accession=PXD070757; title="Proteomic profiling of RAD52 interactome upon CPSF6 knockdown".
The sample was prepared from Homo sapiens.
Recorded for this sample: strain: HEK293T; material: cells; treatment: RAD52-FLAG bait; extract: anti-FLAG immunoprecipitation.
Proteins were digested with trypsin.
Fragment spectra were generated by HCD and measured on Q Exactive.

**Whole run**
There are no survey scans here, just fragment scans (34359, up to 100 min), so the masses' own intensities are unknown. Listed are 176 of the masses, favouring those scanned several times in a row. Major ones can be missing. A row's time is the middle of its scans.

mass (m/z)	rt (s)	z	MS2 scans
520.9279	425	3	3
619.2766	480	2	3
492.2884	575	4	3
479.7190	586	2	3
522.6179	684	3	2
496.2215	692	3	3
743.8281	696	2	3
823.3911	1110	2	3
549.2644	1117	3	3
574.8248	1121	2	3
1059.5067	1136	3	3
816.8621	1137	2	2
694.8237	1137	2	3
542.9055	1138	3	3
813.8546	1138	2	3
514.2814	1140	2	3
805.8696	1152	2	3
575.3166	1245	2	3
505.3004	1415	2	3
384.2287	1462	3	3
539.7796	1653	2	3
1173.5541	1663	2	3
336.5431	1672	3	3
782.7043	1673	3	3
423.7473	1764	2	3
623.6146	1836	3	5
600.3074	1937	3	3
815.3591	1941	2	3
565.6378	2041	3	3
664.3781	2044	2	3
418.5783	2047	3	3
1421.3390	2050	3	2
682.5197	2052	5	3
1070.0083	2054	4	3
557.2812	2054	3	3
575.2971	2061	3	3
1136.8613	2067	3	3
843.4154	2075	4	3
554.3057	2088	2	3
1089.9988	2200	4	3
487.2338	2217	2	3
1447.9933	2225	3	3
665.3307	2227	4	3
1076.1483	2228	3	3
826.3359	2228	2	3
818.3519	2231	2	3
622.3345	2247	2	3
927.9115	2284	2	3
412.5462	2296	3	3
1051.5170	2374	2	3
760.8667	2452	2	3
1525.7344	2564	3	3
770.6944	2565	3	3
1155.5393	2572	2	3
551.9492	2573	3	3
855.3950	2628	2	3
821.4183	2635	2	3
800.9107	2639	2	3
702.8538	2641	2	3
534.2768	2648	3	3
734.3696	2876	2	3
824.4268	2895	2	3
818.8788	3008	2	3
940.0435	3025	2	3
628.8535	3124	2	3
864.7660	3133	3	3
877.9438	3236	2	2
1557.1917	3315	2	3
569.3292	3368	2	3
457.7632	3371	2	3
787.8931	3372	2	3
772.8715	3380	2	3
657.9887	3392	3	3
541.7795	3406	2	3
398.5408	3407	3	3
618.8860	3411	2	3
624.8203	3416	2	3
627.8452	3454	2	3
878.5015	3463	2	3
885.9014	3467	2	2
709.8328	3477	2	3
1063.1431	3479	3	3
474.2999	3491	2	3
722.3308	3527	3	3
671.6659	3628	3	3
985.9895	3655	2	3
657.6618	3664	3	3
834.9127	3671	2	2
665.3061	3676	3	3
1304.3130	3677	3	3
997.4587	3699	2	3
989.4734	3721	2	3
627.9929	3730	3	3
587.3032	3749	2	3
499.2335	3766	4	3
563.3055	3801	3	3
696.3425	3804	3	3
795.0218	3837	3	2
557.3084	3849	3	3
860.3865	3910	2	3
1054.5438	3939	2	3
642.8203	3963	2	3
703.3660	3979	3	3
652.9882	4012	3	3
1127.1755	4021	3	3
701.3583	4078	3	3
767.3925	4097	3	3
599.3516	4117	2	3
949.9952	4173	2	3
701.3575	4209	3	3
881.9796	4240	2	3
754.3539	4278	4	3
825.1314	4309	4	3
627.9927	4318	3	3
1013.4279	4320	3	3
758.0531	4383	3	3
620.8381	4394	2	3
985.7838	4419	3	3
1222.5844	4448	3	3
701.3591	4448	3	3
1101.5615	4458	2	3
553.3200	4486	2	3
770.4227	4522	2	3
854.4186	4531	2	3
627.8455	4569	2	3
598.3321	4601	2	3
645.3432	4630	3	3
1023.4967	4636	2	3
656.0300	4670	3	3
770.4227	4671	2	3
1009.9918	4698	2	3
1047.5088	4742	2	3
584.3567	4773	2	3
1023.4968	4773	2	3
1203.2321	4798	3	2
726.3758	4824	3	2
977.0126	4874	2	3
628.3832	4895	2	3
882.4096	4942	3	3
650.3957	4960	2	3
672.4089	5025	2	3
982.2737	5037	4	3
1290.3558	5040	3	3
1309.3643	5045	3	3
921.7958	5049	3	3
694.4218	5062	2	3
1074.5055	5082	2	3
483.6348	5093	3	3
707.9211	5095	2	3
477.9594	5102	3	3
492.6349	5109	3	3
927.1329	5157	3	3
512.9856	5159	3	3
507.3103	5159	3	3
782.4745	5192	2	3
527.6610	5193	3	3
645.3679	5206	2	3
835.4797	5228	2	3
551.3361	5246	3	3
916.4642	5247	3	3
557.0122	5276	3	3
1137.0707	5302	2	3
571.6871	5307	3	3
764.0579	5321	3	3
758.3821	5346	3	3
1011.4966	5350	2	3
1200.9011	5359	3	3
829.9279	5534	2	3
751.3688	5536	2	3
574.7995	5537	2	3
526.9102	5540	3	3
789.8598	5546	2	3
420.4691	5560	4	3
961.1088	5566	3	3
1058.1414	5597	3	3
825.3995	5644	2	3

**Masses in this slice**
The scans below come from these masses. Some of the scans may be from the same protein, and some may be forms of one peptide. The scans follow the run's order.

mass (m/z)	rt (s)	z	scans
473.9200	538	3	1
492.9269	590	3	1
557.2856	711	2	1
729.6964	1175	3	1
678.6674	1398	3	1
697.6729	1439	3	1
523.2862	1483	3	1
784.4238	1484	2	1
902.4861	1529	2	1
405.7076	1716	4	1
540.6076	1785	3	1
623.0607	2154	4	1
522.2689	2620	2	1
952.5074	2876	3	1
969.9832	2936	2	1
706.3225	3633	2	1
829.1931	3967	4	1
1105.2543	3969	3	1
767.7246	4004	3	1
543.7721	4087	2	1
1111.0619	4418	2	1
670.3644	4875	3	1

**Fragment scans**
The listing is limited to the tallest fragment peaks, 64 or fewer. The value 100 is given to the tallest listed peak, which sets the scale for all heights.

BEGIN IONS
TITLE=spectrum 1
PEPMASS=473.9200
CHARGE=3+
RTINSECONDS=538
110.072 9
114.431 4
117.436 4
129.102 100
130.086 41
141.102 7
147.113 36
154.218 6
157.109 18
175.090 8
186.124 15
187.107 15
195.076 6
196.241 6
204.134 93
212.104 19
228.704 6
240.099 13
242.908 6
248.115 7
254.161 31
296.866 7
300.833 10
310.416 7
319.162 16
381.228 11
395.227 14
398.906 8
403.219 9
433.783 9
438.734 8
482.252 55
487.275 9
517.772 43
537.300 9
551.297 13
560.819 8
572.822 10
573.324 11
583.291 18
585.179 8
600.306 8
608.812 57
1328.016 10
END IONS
Match: RPRPPNAPSQDGK (confident)
From: Y-box-binding protein 3 (YBX3, P16989)
Fragment matches: y1-H2O+ at 129.102, y1-NH3+ at 130.086, y1+ at 147.113, y2-H2O+ at 186.124, y2-NH3+ at 187.107, y2+ at 204.134, internal PN at 212.104, b2+ at 254.161, y3+ at 319.162, b7++ at 395.227, b9++ at 487.275, b10++ at 551.297, b11++ at 608.812

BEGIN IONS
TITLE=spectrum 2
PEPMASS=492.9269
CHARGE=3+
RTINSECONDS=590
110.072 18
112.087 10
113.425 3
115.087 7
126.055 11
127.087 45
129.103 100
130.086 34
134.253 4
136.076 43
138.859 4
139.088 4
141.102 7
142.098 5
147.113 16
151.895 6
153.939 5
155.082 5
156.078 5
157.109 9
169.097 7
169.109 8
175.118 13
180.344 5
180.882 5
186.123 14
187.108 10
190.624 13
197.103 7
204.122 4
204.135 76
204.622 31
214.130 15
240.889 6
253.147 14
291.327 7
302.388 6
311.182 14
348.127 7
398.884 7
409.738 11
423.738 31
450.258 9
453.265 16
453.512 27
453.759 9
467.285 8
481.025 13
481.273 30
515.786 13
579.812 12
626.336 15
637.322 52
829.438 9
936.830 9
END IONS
Compared with scan 1, this peptide measures about 57.02 Da heavier. Shared peaks include scan 1's y1+ and y2+. Shifted by that mass, divided by the ion's charge: that scan's b2+ to 311.182, b7++ to 423.738, b9++ to 515.786, b10++ to 579.812, b11++ to 637.322.
Match: (+57.02)-RPRPPNAPSQDGK (leaning)
From: Y-box-binding protein 3 (YBX3, P16989), if the peptide is right
Fragment matches: Imm-R-NH3 at 112.087, y1-H2O+ at 129.103, y1-NH3+ at 130.086, y1+ at 147.113, y2-H2O+ at 186.123, y2-NH3+ at 187.108, y2+ at 204.135, b1+ at 214.130, b2+ at 311.182, b7++ at 423.738, b3-NH3+ at 450.258, b3+ at 467.285, b9++ at 515.786, b10++ at 579.812, b11++ at 637.322, b7-NH3+ at 829.438

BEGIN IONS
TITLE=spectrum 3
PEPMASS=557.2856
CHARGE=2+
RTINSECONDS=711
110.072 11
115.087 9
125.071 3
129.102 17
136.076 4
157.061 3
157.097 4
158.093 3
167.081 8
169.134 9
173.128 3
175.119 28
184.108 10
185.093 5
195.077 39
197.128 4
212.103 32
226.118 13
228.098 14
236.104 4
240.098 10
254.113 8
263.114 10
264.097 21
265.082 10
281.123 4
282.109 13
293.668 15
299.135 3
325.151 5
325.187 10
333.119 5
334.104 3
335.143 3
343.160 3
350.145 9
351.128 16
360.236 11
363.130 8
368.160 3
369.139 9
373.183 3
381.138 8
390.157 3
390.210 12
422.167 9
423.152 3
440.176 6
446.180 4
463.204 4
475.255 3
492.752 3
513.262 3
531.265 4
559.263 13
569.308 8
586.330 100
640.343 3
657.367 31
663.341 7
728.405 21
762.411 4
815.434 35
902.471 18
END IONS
Match: NPSSAAPVQSR (confident)
From: Protein transport protein Sec16A (SEC16A, O15027)
Fragment matches: internal PS-CO at 157.097, y1-NH3+ at 158.093, internal PS-H2O at 167.081, internal PV-CO at 169.134, y1+ at 175.119, a2+ at 184.108, internal PS at 185.093, b2-NH3+ at 195.077, internal PV at 197.128, b2+ at 212.103, b3-H2O+ at 281.123, b3-NH3+ at 282.109, y5++ at 293.668, b3+ at 299.135, internal PVQ at 325.187, internal PSSA at 343.160, b4-H2O+ at 368.160, b4-NH3+ at 369.139, y3-NH3+ at 373.183, y3+ at 390.210, b5-NH3+ at 440.176, y5-NH3+ at 569.308, y5+ at 586.330, y6-NH3+ at 640.343, y6+ at 657.367, y7+ at 728.405, y8+ at 815.434, y9+ at 902.471

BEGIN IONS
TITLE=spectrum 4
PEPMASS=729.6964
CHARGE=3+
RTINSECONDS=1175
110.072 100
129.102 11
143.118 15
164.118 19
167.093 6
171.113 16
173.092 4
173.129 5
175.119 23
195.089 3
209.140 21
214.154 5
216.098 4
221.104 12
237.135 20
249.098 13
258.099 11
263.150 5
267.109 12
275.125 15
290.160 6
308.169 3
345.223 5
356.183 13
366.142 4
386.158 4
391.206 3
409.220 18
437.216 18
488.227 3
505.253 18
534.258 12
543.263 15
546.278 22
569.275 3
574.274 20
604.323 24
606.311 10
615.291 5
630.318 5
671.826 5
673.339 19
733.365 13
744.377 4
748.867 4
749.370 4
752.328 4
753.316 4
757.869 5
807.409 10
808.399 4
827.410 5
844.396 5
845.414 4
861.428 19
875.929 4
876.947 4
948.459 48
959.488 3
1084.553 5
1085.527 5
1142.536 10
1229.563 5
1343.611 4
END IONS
Match: VAEHHVATLSGHSQEVC(+57.02)GLR (confident)
From: Cell division cycle protein 20 homolog (CDC20, Q12834)
Fragment matches: Imm-H at 110.072, a2+ at 143.118, internal GH-CO at 167.093, b2+ at 171.113, internal AT at 173.092, y1+ at 175.119, internal GH at 195.089, internal HV-CO at 209.140, internal SQ at 216.098, internal HV at 237.135, internal EH-H2O at 249.098, internal EH at 267.109, internal HH at 275.125, internal HVA at 308.169, y3+ at 345.223, a4+ at 409.220, b4+ at 437.216, y4-NH3+ at 488.227, y4+ at 505.253, y9-H2O++ at 534.258, y9++ at 543.263, a5+ at 546.278, b5+ at 574.274, y5+ at 604.323, y11++ at 615.291, y12++ at 671.826, b6+ at 673.339, y6+ at 733.365, b7+ at 744.377, y14-H2O++ at 748.867, y14-NH3++ at 749.370, y14++ at 757.869, y15++ at 807.409, b8-H2O+ at 827.410, y7-NH3+ at 844.396, b8+ at 845.414, y7+ at 861.428, y16++ at 875.929, y8+ at 948.459, b11-H2O+ at 1084.553, y9+ at 1085.527, y10+ at 1142.536, y11+ at 1229.563

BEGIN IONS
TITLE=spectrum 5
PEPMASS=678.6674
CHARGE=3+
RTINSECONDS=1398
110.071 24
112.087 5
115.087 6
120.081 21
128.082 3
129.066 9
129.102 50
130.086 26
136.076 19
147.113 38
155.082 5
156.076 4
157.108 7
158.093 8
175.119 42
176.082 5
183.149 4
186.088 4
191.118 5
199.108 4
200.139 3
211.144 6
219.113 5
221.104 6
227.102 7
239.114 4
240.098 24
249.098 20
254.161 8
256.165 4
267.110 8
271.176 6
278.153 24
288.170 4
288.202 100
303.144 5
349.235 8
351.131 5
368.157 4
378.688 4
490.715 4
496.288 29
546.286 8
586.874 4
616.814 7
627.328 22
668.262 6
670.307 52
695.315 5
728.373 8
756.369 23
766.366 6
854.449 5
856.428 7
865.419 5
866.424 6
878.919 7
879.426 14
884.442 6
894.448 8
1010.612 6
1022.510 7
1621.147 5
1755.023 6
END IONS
Match: RPLEMEQQQAYRPEMK (confident)
From: Heterogeneous nuclear ribonucleoprotein U-like protein 1 (HNRNPUL1, Q9BUJ2)
Fragment matches: Imm-R-NH3 at 112.087, y1-H2O+ at 129.102, y1-NH3+ at 130.086, Imm-Y at 136.076, y1+ at 147.113, b3-H2O++ at 175.119, b2+ at 254.161, y2+ at 278.153, b3-H2O+ at 349.235, b6++ at 378.688, b4+ at 496.288, b5+ at 627.328, a6+ at 728.373, b6+ at 756.369, b7-H2O+ at 866.424, b14++ at 878.919, b14++ isotope at 879.426, y7+ at 894.448, y8+ at 1022.510

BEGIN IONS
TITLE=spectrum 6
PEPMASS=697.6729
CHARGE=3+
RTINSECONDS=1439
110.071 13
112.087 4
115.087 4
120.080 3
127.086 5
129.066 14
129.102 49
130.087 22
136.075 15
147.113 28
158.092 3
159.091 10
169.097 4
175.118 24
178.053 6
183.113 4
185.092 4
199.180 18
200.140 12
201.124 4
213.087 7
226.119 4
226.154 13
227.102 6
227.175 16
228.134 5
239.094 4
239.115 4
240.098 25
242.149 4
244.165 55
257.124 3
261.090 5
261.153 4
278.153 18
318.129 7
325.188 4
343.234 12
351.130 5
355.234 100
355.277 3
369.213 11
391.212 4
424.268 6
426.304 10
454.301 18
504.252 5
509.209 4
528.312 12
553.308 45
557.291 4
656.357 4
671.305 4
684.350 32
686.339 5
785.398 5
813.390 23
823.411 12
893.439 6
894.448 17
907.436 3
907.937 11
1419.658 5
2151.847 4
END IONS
Against scan 5, the neutral mass is about 57.02 Da heavier. The peaks in common include scan 5's y1+, y2+ and y7+. Moved by the same mass, divided by the ion's charge: scan 5's b4+ to 553.308, b5+ to 684.350, b6+ to 813.390, b14++ to 907.436.
Match: (+57.02)-RPLEMEQQQAYRPEMK (leaning)
From: Heterogeneous nuclear ribonucleoprotein U-like protein 1 (HNRNPUL1, Q9BUJ2), if the peptide is right
Fragment matches: Imm-R-NH3 at 112.087, y1-H2O+ at 129.102, y1-NH3+ at 130.087, Imm-Y at 136.075, y1+ at 147.113, y2+ at 278.153, internal AYR at 391.212, b3+ at 424.268, y4+ at 504.252, b4+ at 553.308, a5+ at 656.357, b5+ at 684.350, a6+ at 785.398, b6+ at 813.390, y6+ at 823.411, y7+ at 894.448, b14++ at 907.436

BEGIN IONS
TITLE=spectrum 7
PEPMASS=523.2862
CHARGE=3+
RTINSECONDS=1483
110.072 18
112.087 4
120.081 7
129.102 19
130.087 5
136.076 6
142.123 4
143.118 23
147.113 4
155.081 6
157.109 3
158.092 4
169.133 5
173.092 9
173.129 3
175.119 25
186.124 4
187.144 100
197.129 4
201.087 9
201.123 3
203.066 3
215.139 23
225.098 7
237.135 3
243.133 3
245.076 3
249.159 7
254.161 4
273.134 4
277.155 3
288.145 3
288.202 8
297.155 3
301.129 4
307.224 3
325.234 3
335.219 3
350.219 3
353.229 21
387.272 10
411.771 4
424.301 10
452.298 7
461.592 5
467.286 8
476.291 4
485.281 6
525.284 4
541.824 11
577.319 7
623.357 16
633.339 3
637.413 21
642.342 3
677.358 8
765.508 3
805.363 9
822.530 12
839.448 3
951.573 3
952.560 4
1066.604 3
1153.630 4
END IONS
Match: TLAESDEGKLHVLR (confident)
From: Nuclear cap-binding protein subunit 1 (NCBP1, Q09161)
Fragment matches: Imm-H at 110.072, Imm-R-NH3 at 112.087, y1-H2O+ at 157.109, y1-NH3+ at 158.092, internal AE-CO at 173.092, y1+ at 175.119, internal GK at 186.124, a2+ at 187.144, b2-H2O+ at 197.129, internal AE at 201.087, internal SD at 203.066, b2+ at 215.139, internal HV at 237.135, internal DE at 245.076, y2+ at 288.202, internal LHV at 350.219, y3+ at 387.272, y7++ at 411.771, y8-H2O++ at 467.286, y8++ at 476.291, y10++ at 577.319, y5+ at 637.413, y12++ at 677.358, y6+ at 765.508, y7+ at 822.530, y8+ at 951.573, y9+ at 1066.604, y10+ at 1153.630

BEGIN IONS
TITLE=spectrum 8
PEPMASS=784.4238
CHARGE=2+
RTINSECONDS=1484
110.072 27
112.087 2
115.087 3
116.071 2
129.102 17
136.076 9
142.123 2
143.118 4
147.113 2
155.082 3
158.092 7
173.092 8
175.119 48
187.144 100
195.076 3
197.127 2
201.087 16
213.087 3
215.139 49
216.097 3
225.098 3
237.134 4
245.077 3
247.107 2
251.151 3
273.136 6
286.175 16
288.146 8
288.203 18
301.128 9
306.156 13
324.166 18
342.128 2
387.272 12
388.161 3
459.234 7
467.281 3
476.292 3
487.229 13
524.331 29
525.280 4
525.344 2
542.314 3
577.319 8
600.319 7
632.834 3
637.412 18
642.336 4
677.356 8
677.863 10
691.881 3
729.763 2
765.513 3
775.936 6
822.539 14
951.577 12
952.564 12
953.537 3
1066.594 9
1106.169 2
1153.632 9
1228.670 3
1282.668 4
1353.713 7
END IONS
Same neutral mass as scan 7, in a different charge state and at about the same time. The peaks in common include that scan's y6+, y7+, y8+, y8++, y9+, y10+, y10++ and y12++.
Match: TLAESDEGKLHVLR (confident)
From: Nuclear cap-binding protein subunit 1 (NCBP1, Q09161)
Fragment matches: Imm-H at 110.072, Imm-R-NH3 at 112.087, y1-NH3+ at 158.092, internal AE-CO at 173.092, y1+ at 175.119, a2+ at 187.144, b2-H2O+ at 197.127, internal AE at 201.087, b2+ at 215.139, internal HV at 237.134, internal DE at 245.077, internal LH at 251.151, b3+ at 286.175, y2+ at 288.203, y3+ at 387.272, y8-H2O++ at 467.281, y8++ at 476.292, y4+ at 524.331, y9-NH3++ at 525.280, y10++ at 577.319, y11-H2O++ at 632.834, y5+ at 637.412, y12++ at 677.356, y12++ isotope at 677.863, y6+ at 765.513, y7+ at 822.539, y8+ at 951.577, y9+ at 1066.594, y10+ at 1153.632, y11+ at 1282.668, y12+ at 1353.713

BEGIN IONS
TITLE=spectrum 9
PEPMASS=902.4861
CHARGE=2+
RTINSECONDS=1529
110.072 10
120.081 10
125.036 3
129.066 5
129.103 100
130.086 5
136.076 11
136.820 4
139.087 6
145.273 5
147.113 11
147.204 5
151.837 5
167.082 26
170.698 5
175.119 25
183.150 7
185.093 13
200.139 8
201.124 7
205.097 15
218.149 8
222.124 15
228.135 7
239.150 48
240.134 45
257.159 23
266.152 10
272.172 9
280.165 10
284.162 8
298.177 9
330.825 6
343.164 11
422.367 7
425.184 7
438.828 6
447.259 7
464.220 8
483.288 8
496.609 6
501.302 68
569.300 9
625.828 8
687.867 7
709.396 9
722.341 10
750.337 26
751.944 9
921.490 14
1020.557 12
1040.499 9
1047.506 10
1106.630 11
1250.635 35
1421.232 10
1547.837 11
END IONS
Match: KQPSLPLSEDAHPSVAK (fairly confident)
From: BAG family molecular chaperone regulator 5 (BAG5, Q9UL15)
Fragment matches: Imm-H at 110.072, y1-H2O+ at 129.103, y1-NH3+ at 130.086, y1+ at 147.113, y2-H2O+ at 200.139, y2-NH3+ at 201.124, y2+ at 218.149, b2-H2O+ at 239.150, b2-NH3+ at 240.134, b2+ at 257.159, internal PSV-H2O at 266.152, internal PSL-H2O at 280.165, internal PSV at 284.162, internal PSL at 298.177, y5-H2O+ at 483.288, y5+ at 501.302, y12++ at 625.828, y7+ at 709.396, y10+ at 1040.499, y12+ at 1250.635

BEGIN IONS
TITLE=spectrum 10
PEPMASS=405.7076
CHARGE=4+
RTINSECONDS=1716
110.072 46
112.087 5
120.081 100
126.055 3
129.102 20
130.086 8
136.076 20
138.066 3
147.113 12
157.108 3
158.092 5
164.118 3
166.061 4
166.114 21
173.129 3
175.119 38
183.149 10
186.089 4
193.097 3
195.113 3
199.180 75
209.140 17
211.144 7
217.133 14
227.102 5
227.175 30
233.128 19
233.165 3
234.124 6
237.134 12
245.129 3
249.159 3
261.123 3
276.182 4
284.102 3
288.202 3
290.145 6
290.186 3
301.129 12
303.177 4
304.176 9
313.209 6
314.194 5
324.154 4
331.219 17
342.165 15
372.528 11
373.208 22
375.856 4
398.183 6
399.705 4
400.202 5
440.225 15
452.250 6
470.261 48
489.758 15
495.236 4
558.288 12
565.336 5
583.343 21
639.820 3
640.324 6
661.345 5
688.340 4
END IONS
Match: FPPYHVGQTFDRR (confident)
From: Y-box-binding protein 3 (YBX3, P16989)
Fragment matches: Imm-H at 110.072, Imm-R-NH3 at 112.087, Imm-F at 120.081, Imm-Y at 136.076, y1-H2O+ at 157.108, y1-NH3+ at 158.092, y2++ at 166.114, y1+ at 175.119, internal GQ at 186.089, internal PP at 195.113, internal HV-CO at 209.140, a2+ at 217.133, internal PY-CO at 233.128, internal HV at 237.134, b2+ at 245.129, internal PY at 261.123, internal YH at 301.129, y2-H2O+ at 313.209, y2-NH3+ at 314.194, y2+ at 331.219, y9+++ at 372.528, internal PYH at 398.183, b7++ at 399.705, y7++ at 440.225, y8++ at 489.758, internal PPYH at 495.236, y9++ at 558.288, y10++ at 639.820, y11++ at 688.340

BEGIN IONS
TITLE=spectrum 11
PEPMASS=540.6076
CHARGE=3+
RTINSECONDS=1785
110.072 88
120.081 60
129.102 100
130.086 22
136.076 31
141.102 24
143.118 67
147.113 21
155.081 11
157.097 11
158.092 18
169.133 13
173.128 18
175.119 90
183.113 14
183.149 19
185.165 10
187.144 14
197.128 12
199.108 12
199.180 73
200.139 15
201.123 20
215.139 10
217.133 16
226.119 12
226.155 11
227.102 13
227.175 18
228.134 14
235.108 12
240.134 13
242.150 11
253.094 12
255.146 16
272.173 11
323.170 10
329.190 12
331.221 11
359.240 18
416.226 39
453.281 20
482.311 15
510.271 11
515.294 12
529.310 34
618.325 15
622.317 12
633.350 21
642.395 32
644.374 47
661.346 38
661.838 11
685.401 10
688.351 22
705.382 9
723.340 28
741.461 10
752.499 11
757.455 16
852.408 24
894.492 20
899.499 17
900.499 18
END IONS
Match: RFPPYHVGQTFDR (tentative) or FPPYHVGQTFDRR (doubtful)
Fragment matches under the best match: Imm-H at 110.072, Imm-F at 120.081, Imm-Y at 136.076, y1-NH3+ at 158.092, y1+ at 175.119, a5+ at 633.350, b5+ at 661.346, y6+ at 723.340

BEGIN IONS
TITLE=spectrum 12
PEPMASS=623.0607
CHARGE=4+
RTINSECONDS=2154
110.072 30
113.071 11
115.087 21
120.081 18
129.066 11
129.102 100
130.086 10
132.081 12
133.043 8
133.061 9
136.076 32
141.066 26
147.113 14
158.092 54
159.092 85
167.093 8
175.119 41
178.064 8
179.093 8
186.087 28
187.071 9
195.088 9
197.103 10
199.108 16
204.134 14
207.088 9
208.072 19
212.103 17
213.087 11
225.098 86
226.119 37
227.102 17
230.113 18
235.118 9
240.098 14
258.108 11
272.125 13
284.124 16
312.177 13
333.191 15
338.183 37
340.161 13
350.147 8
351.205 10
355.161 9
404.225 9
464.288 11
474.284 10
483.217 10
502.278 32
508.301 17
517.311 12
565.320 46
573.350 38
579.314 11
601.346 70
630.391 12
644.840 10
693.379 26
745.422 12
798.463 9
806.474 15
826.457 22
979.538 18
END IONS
Match: NAGEIGEMKDGVPEGAQLQGPVHR (fairly confident)
From: a variant or close relative of Y-box-binding protein 3 (YBX3, P16989)
Fragment matches: Imm-H at 110.072, a2+ at 158.092, y1+ at 175.119, b2+ at 186.087, b3-H2O+ at 225.098, internal AGE-H2O at 240.098, internal AGE at 258.108, internal DGV at 272.125, internal PEG at 284.124, y2+ at 312.177, internal PEGA at 355.161, internal PEGAQ at 483.217, y4+ at 508.301, y5+ at 565.320, y12++ at 644.840, y6+ at 693.379

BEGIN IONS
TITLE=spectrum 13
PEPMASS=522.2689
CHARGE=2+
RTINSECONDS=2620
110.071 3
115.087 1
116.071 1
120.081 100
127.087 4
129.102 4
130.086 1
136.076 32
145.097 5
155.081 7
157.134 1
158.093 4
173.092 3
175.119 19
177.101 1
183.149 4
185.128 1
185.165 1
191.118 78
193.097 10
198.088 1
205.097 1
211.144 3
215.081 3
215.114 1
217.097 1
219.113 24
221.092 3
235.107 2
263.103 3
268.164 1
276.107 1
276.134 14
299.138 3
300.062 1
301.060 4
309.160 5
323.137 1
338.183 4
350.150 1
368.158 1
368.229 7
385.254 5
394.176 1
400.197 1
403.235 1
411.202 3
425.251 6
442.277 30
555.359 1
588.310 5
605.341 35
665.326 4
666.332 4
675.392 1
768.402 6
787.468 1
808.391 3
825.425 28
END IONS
Match: AFGYYGPLR (confident)
From: Serine/arginine-rich splicing factor 3 (SRSF3, P84103)
Fragment matches: Imm-F at 120.081, internal GP-CO at 127.087, Imm-Y at 136.076, internal GP at 155.081, y1-NH3+ at 158.093, y1+ at 175.119, internal FG-CO at 177.101, internal PL-CO at 183.149, a2+ at 191.118, internal GY-CO at 193.097, internal FG at 205.097, internal PL at 211.144, b2+ at 219.113, internal GY at 221.092, internal GPL at 268.164, b3+ at 276.134, internal FGY at 368.158, y3-NH3+ at 368.229, y3+ at 385.254, y4-NH3+ at 425.251, y4+ at 442.277, y5-NH3+ at 588.310, y5+ at 605.341, y6+ at 768.402, y7-NH3+ at 808.391, y7+ at 825.425

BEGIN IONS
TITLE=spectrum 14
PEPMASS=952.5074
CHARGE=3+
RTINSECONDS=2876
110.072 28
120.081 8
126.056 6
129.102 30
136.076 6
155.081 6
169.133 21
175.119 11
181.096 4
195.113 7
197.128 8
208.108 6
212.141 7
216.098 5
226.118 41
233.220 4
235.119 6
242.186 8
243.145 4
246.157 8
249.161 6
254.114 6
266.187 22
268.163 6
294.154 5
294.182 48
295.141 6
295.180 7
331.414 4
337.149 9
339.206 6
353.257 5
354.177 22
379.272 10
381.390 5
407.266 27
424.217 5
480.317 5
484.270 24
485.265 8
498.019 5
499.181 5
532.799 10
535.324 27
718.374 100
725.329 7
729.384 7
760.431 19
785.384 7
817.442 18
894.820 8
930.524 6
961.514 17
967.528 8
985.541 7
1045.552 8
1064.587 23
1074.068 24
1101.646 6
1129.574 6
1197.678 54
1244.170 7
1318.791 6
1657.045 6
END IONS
Match: SSPPVLQGPAPAGFSQHPGLLVPHTHAR (fairly confident)
From: Protein transport protein Sec16A (SEC16A, O15027)
Fragment matches: Imm-H at 110.072, Imm-F at 120.081, y1+ at 175.119, internal GPA at 226.118, y2+ at 246.157, b3-H2O+ at 254.114, internal PGL at 268.163, internal PPV at 294.182, internal QGPA at 354.177, internal PPVL at 407.266, internal PGLLV at 480.317, y4+ at 484.270, internal PPVLQ at 535.324, y6+ at 718.374, y7+ at 817.442, y8+ at 930.524, y18++ at 961.514, y20++ at 1045.552, y21++ at 1074.068, y22-NH3++ at 1129.574, y11+ at 1197.678, y24++ at 1244.170

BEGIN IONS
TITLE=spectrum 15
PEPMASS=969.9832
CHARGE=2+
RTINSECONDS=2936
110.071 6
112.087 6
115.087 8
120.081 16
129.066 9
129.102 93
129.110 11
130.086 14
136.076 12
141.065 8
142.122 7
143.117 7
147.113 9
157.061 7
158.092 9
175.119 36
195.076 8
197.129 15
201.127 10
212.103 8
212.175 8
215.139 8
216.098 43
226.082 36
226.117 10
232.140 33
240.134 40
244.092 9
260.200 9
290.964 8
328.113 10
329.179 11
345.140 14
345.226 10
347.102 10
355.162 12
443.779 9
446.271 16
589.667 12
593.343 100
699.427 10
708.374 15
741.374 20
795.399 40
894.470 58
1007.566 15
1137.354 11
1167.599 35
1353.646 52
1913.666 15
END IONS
Match: ITNEKGEC(+57.02)IVSDFTIGR (confident)
From: Nuclear pore complex protein Nup98-Nup96 (NUP98, P52948)
Fragment matches: Imm-R-NH3 at 112.087, Imm-F at 120.081, y1-NH3+ at 158.092, y1+ at 175.119, b2-H2O+ at 197.129, b2+ at 215.139, internal TN at 216.098, internal NE-H2O at 226.082, y2+ at 232.140, internal NE at 244.092, b3+ at 329.179, internal TNE at 345.140, y3+ at 345.226, internal GEC(+57.02) at 347.102, y4+ at 446.271, y5+ at 593.343, y6+ at 708.374, y13++ at 741.374, y7+ at 795.399, y8+ at 894.470, y9+ at 1007.566, y10+ at 1167.599, y12+ at 1353.646

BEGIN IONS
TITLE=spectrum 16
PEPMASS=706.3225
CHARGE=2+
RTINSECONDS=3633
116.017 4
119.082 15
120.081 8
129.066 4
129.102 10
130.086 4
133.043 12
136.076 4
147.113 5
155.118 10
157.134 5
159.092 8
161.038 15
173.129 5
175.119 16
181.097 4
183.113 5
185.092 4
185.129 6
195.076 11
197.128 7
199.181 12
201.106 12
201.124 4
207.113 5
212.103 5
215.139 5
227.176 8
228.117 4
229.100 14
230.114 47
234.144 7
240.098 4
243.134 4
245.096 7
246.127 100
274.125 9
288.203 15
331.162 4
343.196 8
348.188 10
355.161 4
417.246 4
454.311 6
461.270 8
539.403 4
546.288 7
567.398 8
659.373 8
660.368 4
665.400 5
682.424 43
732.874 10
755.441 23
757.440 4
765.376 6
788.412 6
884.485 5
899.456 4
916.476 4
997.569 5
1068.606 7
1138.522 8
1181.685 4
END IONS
Match: C(+57.02)ISDAMSWLNSK (fairly confident)
From: Heat shock 70 kDa protein 4L (HSPA4L, O95757)
Fragment matches: y1-H2O+ at 129.102, y1-NH3+ at 130.086, a1+ at 133.043, y1+ at 147.113, Imm-W at 159.092, y2+ at 234.144, a2+ at 246.127, b2+ at 274.125, y3-NH3+ at 331.162, y3+ at 348.188, y4+ at 461.270, y10+ at 1138.522
Apparently also in the isolation window: RLLALDPM(+15.99)M(+15.99)EQEIEEIR, 3+, precursor 706.69. Ions: y1+ at 175.119, y2+ at 288.203, y3+ at 417.246, b4+ at 454.311, y4+ at 546.288, b5+ at 567.398, y5+ at 659.373, b6+ at 682.424, y6+ at 788.412, y7+ at 916.476

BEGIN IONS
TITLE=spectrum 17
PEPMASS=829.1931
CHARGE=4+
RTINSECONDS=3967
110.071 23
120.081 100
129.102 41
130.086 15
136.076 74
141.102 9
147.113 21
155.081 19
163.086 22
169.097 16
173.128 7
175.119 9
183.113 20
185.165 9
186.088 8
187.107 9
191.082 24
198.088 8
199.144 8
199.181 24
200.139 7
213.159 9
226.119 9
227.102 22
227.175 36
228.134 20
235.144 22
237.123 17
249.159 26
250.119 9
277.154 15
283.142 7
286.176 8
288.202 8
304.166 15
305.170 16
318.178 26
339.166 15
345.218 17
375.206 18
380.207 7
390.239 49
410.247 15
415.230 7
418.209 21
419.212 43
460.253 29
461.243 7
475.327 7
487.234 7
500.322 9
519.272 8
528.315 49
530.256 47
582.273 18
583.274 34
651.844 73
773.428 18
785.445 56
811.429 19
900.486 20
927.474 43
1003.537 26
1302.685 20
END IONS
Match: KAGSALPGFANSPAGSTSVVLVPPAHGTLVPDGNK (fairly confident)
From: Protein transport protein Sec16A (SEC16A, O15027)
Fragment matches: Imm-H at 110.071, b3-H2O++ at 120.081, y1-H2O+ at 129.102, y1-NH3+ at 130.086, y1+ at 147.113, b2-NH3+ at 183.113, b2+ at 200.139, internal PAG at 226.119, internal SVV at 286.176, y3+ at 318.178, b5+ at 415.230, a6+ at 500.322, y10++ at 519.272, b6+ at 528.315, y5+ at 530.256, y13++ at 651.844, b10+ at 900.486, y13+ at 1302.685

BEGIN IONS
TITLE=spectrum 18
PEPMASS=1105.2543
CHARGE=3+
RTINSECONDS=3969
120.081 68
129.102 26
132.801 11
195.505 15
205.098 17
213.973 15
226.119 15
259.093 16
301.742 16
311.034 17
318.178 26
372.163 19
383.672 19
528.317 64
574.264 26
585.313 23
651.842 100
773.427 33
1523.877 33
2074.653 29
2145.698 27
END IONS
Same neutral mass as scan 17, at another charge and at about the same time. The peaks in common include scan 17's b6+, y3+ and y13++.
Match: KAGSALPGFANSPAGSTSVVLVPPAHGTLVPDGNK (tentative)
From: Protein transport protein Sec16A (SEC16A, O15027), if the peptide is right
Fragment matches: b3-H2O++ at 120.081, y1-H2O+ at 129.102, internal GF at 205.098, internal PAG at 226.119, y3+ at 318.178, b6+ at 528.317, internal PGFANS at 574.264, y13++ at 651.842

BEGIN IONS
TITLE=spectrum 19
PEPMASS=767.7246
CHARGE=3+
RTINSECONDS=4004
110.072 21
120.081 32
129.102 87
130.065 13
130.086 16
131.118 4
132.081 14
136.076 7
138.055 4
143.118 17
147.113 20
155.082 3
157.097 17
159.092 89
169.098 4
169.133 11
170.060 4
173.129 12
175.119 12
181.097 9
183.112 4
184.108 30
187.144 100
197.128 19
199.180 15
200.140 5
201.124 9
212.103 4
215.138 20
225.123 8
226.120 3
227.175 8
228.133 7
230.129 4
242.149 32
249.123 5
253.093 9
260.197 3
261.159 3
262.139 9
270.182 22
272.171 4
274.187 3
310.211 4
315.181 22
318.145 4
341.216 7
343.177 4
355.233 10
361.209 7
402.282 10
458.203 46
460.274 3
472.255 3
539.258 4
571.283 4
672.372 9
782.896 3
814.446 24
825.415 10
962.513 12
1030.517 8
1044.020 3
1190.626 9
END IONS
Match: TLWASTFVHDIPNGSSQVVDK (fairly confident)
From: Isoform 3 of Zinc finger CCCH-type antiviral protein 1 (ZC3HAV1, Q7Z2W4-3)
Fragment matches: Imm-H at 110.072, Imm-F at 120.081, y1-H2O+ at 129.102, y1-NH3+ at 130.086, y1+ at 147.113, Imm-W at 159.092, a2+ at 187.144, b2-H2O+ at 197.128, b2+ at 215.138, y2+ at 262.139, y3+ at 361.209, y4+ at 460.274, b4+ at 472.255, y10+ at 1030.517, y19++ at 1044.020

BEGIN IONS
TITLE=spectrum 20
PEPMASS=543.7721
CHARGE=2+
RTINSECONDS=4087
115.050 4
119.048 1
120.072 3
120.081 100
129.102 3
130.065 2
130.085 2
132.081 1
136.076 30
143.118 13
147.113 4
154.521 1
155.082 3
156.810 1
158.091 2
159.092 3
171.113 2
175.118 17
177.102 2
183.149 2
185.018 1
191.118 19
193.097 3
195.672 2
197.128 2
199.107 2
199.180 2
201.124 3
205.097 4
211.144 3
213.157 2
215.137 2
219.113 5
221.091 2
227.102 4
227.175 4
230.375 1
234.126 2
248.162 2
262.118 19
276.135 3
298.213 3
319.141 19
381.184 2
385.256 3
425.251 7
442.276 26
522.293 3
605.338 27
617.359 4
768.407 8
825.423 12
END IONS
Against scan 13, this peptide measures about 43.01 Da heavier. The peaks in common include that scan's y1+, y3+, y4+, y5+, y6+ and y7+. Shifted by that mass: scan 13's b2+ to 262.118, b3+ to 319.141.
Match: (+43.01)-AFGYYGPLR (fairly confident)
From: Serine/arginine-rich splicing factor 3 (SRSF3, P84103)
Fragment matches: b1+ at 115.050, Imm-F at 120.081, Imm-Y at 136.076, internal GP at 155.082, y1-NH3+ at 158.091, y1+ at 175.118, internal FG-CO at 177.102, internal PL-CO at 183.149, internal GY-CO at 193.097, internal FG at 205.097, internal PL at 211.144, internal GY at 221.091, a2+ at 234.126, b2+ at 262.118, b3+ at 319.141, y3+ at 385.256, y4-NH3+ at 425.251, y4+ at 442.276, y5+ at 605.338, y6+ at 768.407, y7+ at 825.423

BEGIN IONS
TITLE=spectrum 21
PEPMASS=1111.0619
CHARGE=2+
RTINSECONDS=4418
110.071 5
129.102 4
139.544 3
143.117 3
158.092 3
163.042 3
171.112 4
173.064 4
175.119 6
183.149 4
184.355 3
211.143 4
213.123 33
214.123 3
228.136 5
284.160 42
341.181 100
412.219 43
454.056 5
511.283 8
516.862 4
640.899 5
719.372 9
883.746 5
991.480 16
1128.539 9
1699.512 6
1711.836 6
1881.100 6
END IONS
Match: (+42.01)-AVAGAVSGEPLVHWC(+57.02)TQQLR (fairly confident)
From: Activating signal cointegrator 1 (TRIP4, Q15650)
Fragment matches: Imm-H at 110.071, internal VA-CO at 143.117, y1-NH3+ at 158.092, internal VA at 171.112, y1+ at 175.119, internal PL-CO at 183.149, internal PL at 211.143, b2+ at 213.123, internal VAG at 228.136, b3+ at 284.160, b4+ at 341.181, b5+ at 412.219, b6+ at 511.283, y11++ at 719.372, y7+ at 991.480, y8+ at 1128.539

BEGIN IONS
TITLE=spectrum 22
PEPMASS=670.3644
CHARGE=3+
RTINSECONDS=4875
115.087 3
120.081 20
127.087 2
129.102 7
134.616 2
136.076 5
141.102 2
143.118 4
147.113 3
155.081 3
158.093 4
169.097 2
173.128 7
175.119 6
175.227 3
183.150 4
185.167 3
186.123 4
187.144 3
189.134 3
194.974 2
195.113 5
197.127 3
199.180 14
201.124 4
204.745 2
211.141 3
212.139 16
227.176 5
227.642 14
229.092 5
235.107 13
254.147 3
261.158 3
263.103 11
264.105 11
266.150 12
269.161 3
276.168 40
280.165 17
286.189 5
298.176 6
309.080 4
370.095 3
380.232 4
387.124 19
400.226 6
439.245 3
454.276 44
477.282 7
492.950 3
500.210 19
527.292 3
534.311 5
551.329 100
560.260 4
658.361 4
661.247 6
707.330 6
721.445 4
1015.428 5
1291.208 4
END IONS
Match: no peptide assigned

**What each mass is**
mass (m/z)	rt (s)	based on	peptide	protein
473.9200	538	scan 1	RPRPPNAPSQDGK	YBX3
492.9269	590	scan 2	(+57.02)-RPRPPNAPSQDGK (uncertain)	YBX3, if the peptide is right
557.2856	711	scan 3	NPSSAAPVQSR	SEC16A
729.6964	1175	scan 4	VAEHHVATLSGHSQEVC(+57.02)GLR	CDC20
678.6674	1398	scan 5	RPLEMEQQQAYRPEMK	HNRNPUL1
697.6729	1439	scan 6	(+57.02)-RPLEMEQQQAYRPEMK (uncertain)	HNRNPUL1, if the peptide is right
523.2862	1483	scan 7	TLAESDEGKLHVLR	NCBP1
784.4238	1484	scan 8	TLAESDEGKLHVLR	NCBP1
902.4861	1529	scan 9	KQPSLPLSEDAHPSVAK	BAG5
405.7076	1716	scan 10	FPPYHVGQTFDRR	YBX3
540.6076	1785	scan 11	RFPPYHVGQTFDR (only a guess)	-
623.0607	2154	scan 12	NAGEIGEMKDGVPEGAQLQGPVHR	a variant or close relative of YBX3
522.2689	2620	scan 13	AFGYYGPLR	SRSF3
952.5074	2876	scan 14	SSPPVLQGPAPAGFSQHPGLLVPHTHAR	SEC16A
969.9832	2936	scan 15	ITNEKGEC(+57.02)IVSDFTIGR	NUP98
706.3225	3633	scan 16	C(+57.02)ISDAMSWLNSK	HSPA4L
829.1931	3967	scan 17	KAGSALPGFANSPAGSTSVVLVPPAHGTLVPDGNK	SEC16A
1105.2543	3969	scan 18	KAGSALPGFANSPAGSTSVVLVPPAHGTLVPDGNK (uncertain)	SEC16A, if the peptide is right
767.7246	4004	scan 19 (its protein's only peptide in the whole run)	TLWASTFVHDIPNGSSQVVDK	ZC3HAV1 (rests on one peptide)
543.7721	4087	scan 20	(+43.01)-AFGYYGPLR	SRSF3
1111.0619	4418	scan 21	(+42.01)-AVAGAVSGEPLVHWC(+57.02)TQQLR	TRIP4
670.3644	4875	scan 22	not assigned	-

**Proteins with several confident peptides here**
- Scans 1, 10 and 12: 3 peptides of Y-box-binding protein 3 (YBX3, P16989) or of its close relatives. Scan 2 may belong here too.
- Scans 3, 14 and 17: 3 peptides of Protein transport protein Sec16A (SEC16A, O15027). These scans cover residues 73-100, 772-782 and 946-980 of its 2357 residues. Scan 18 may belong here too.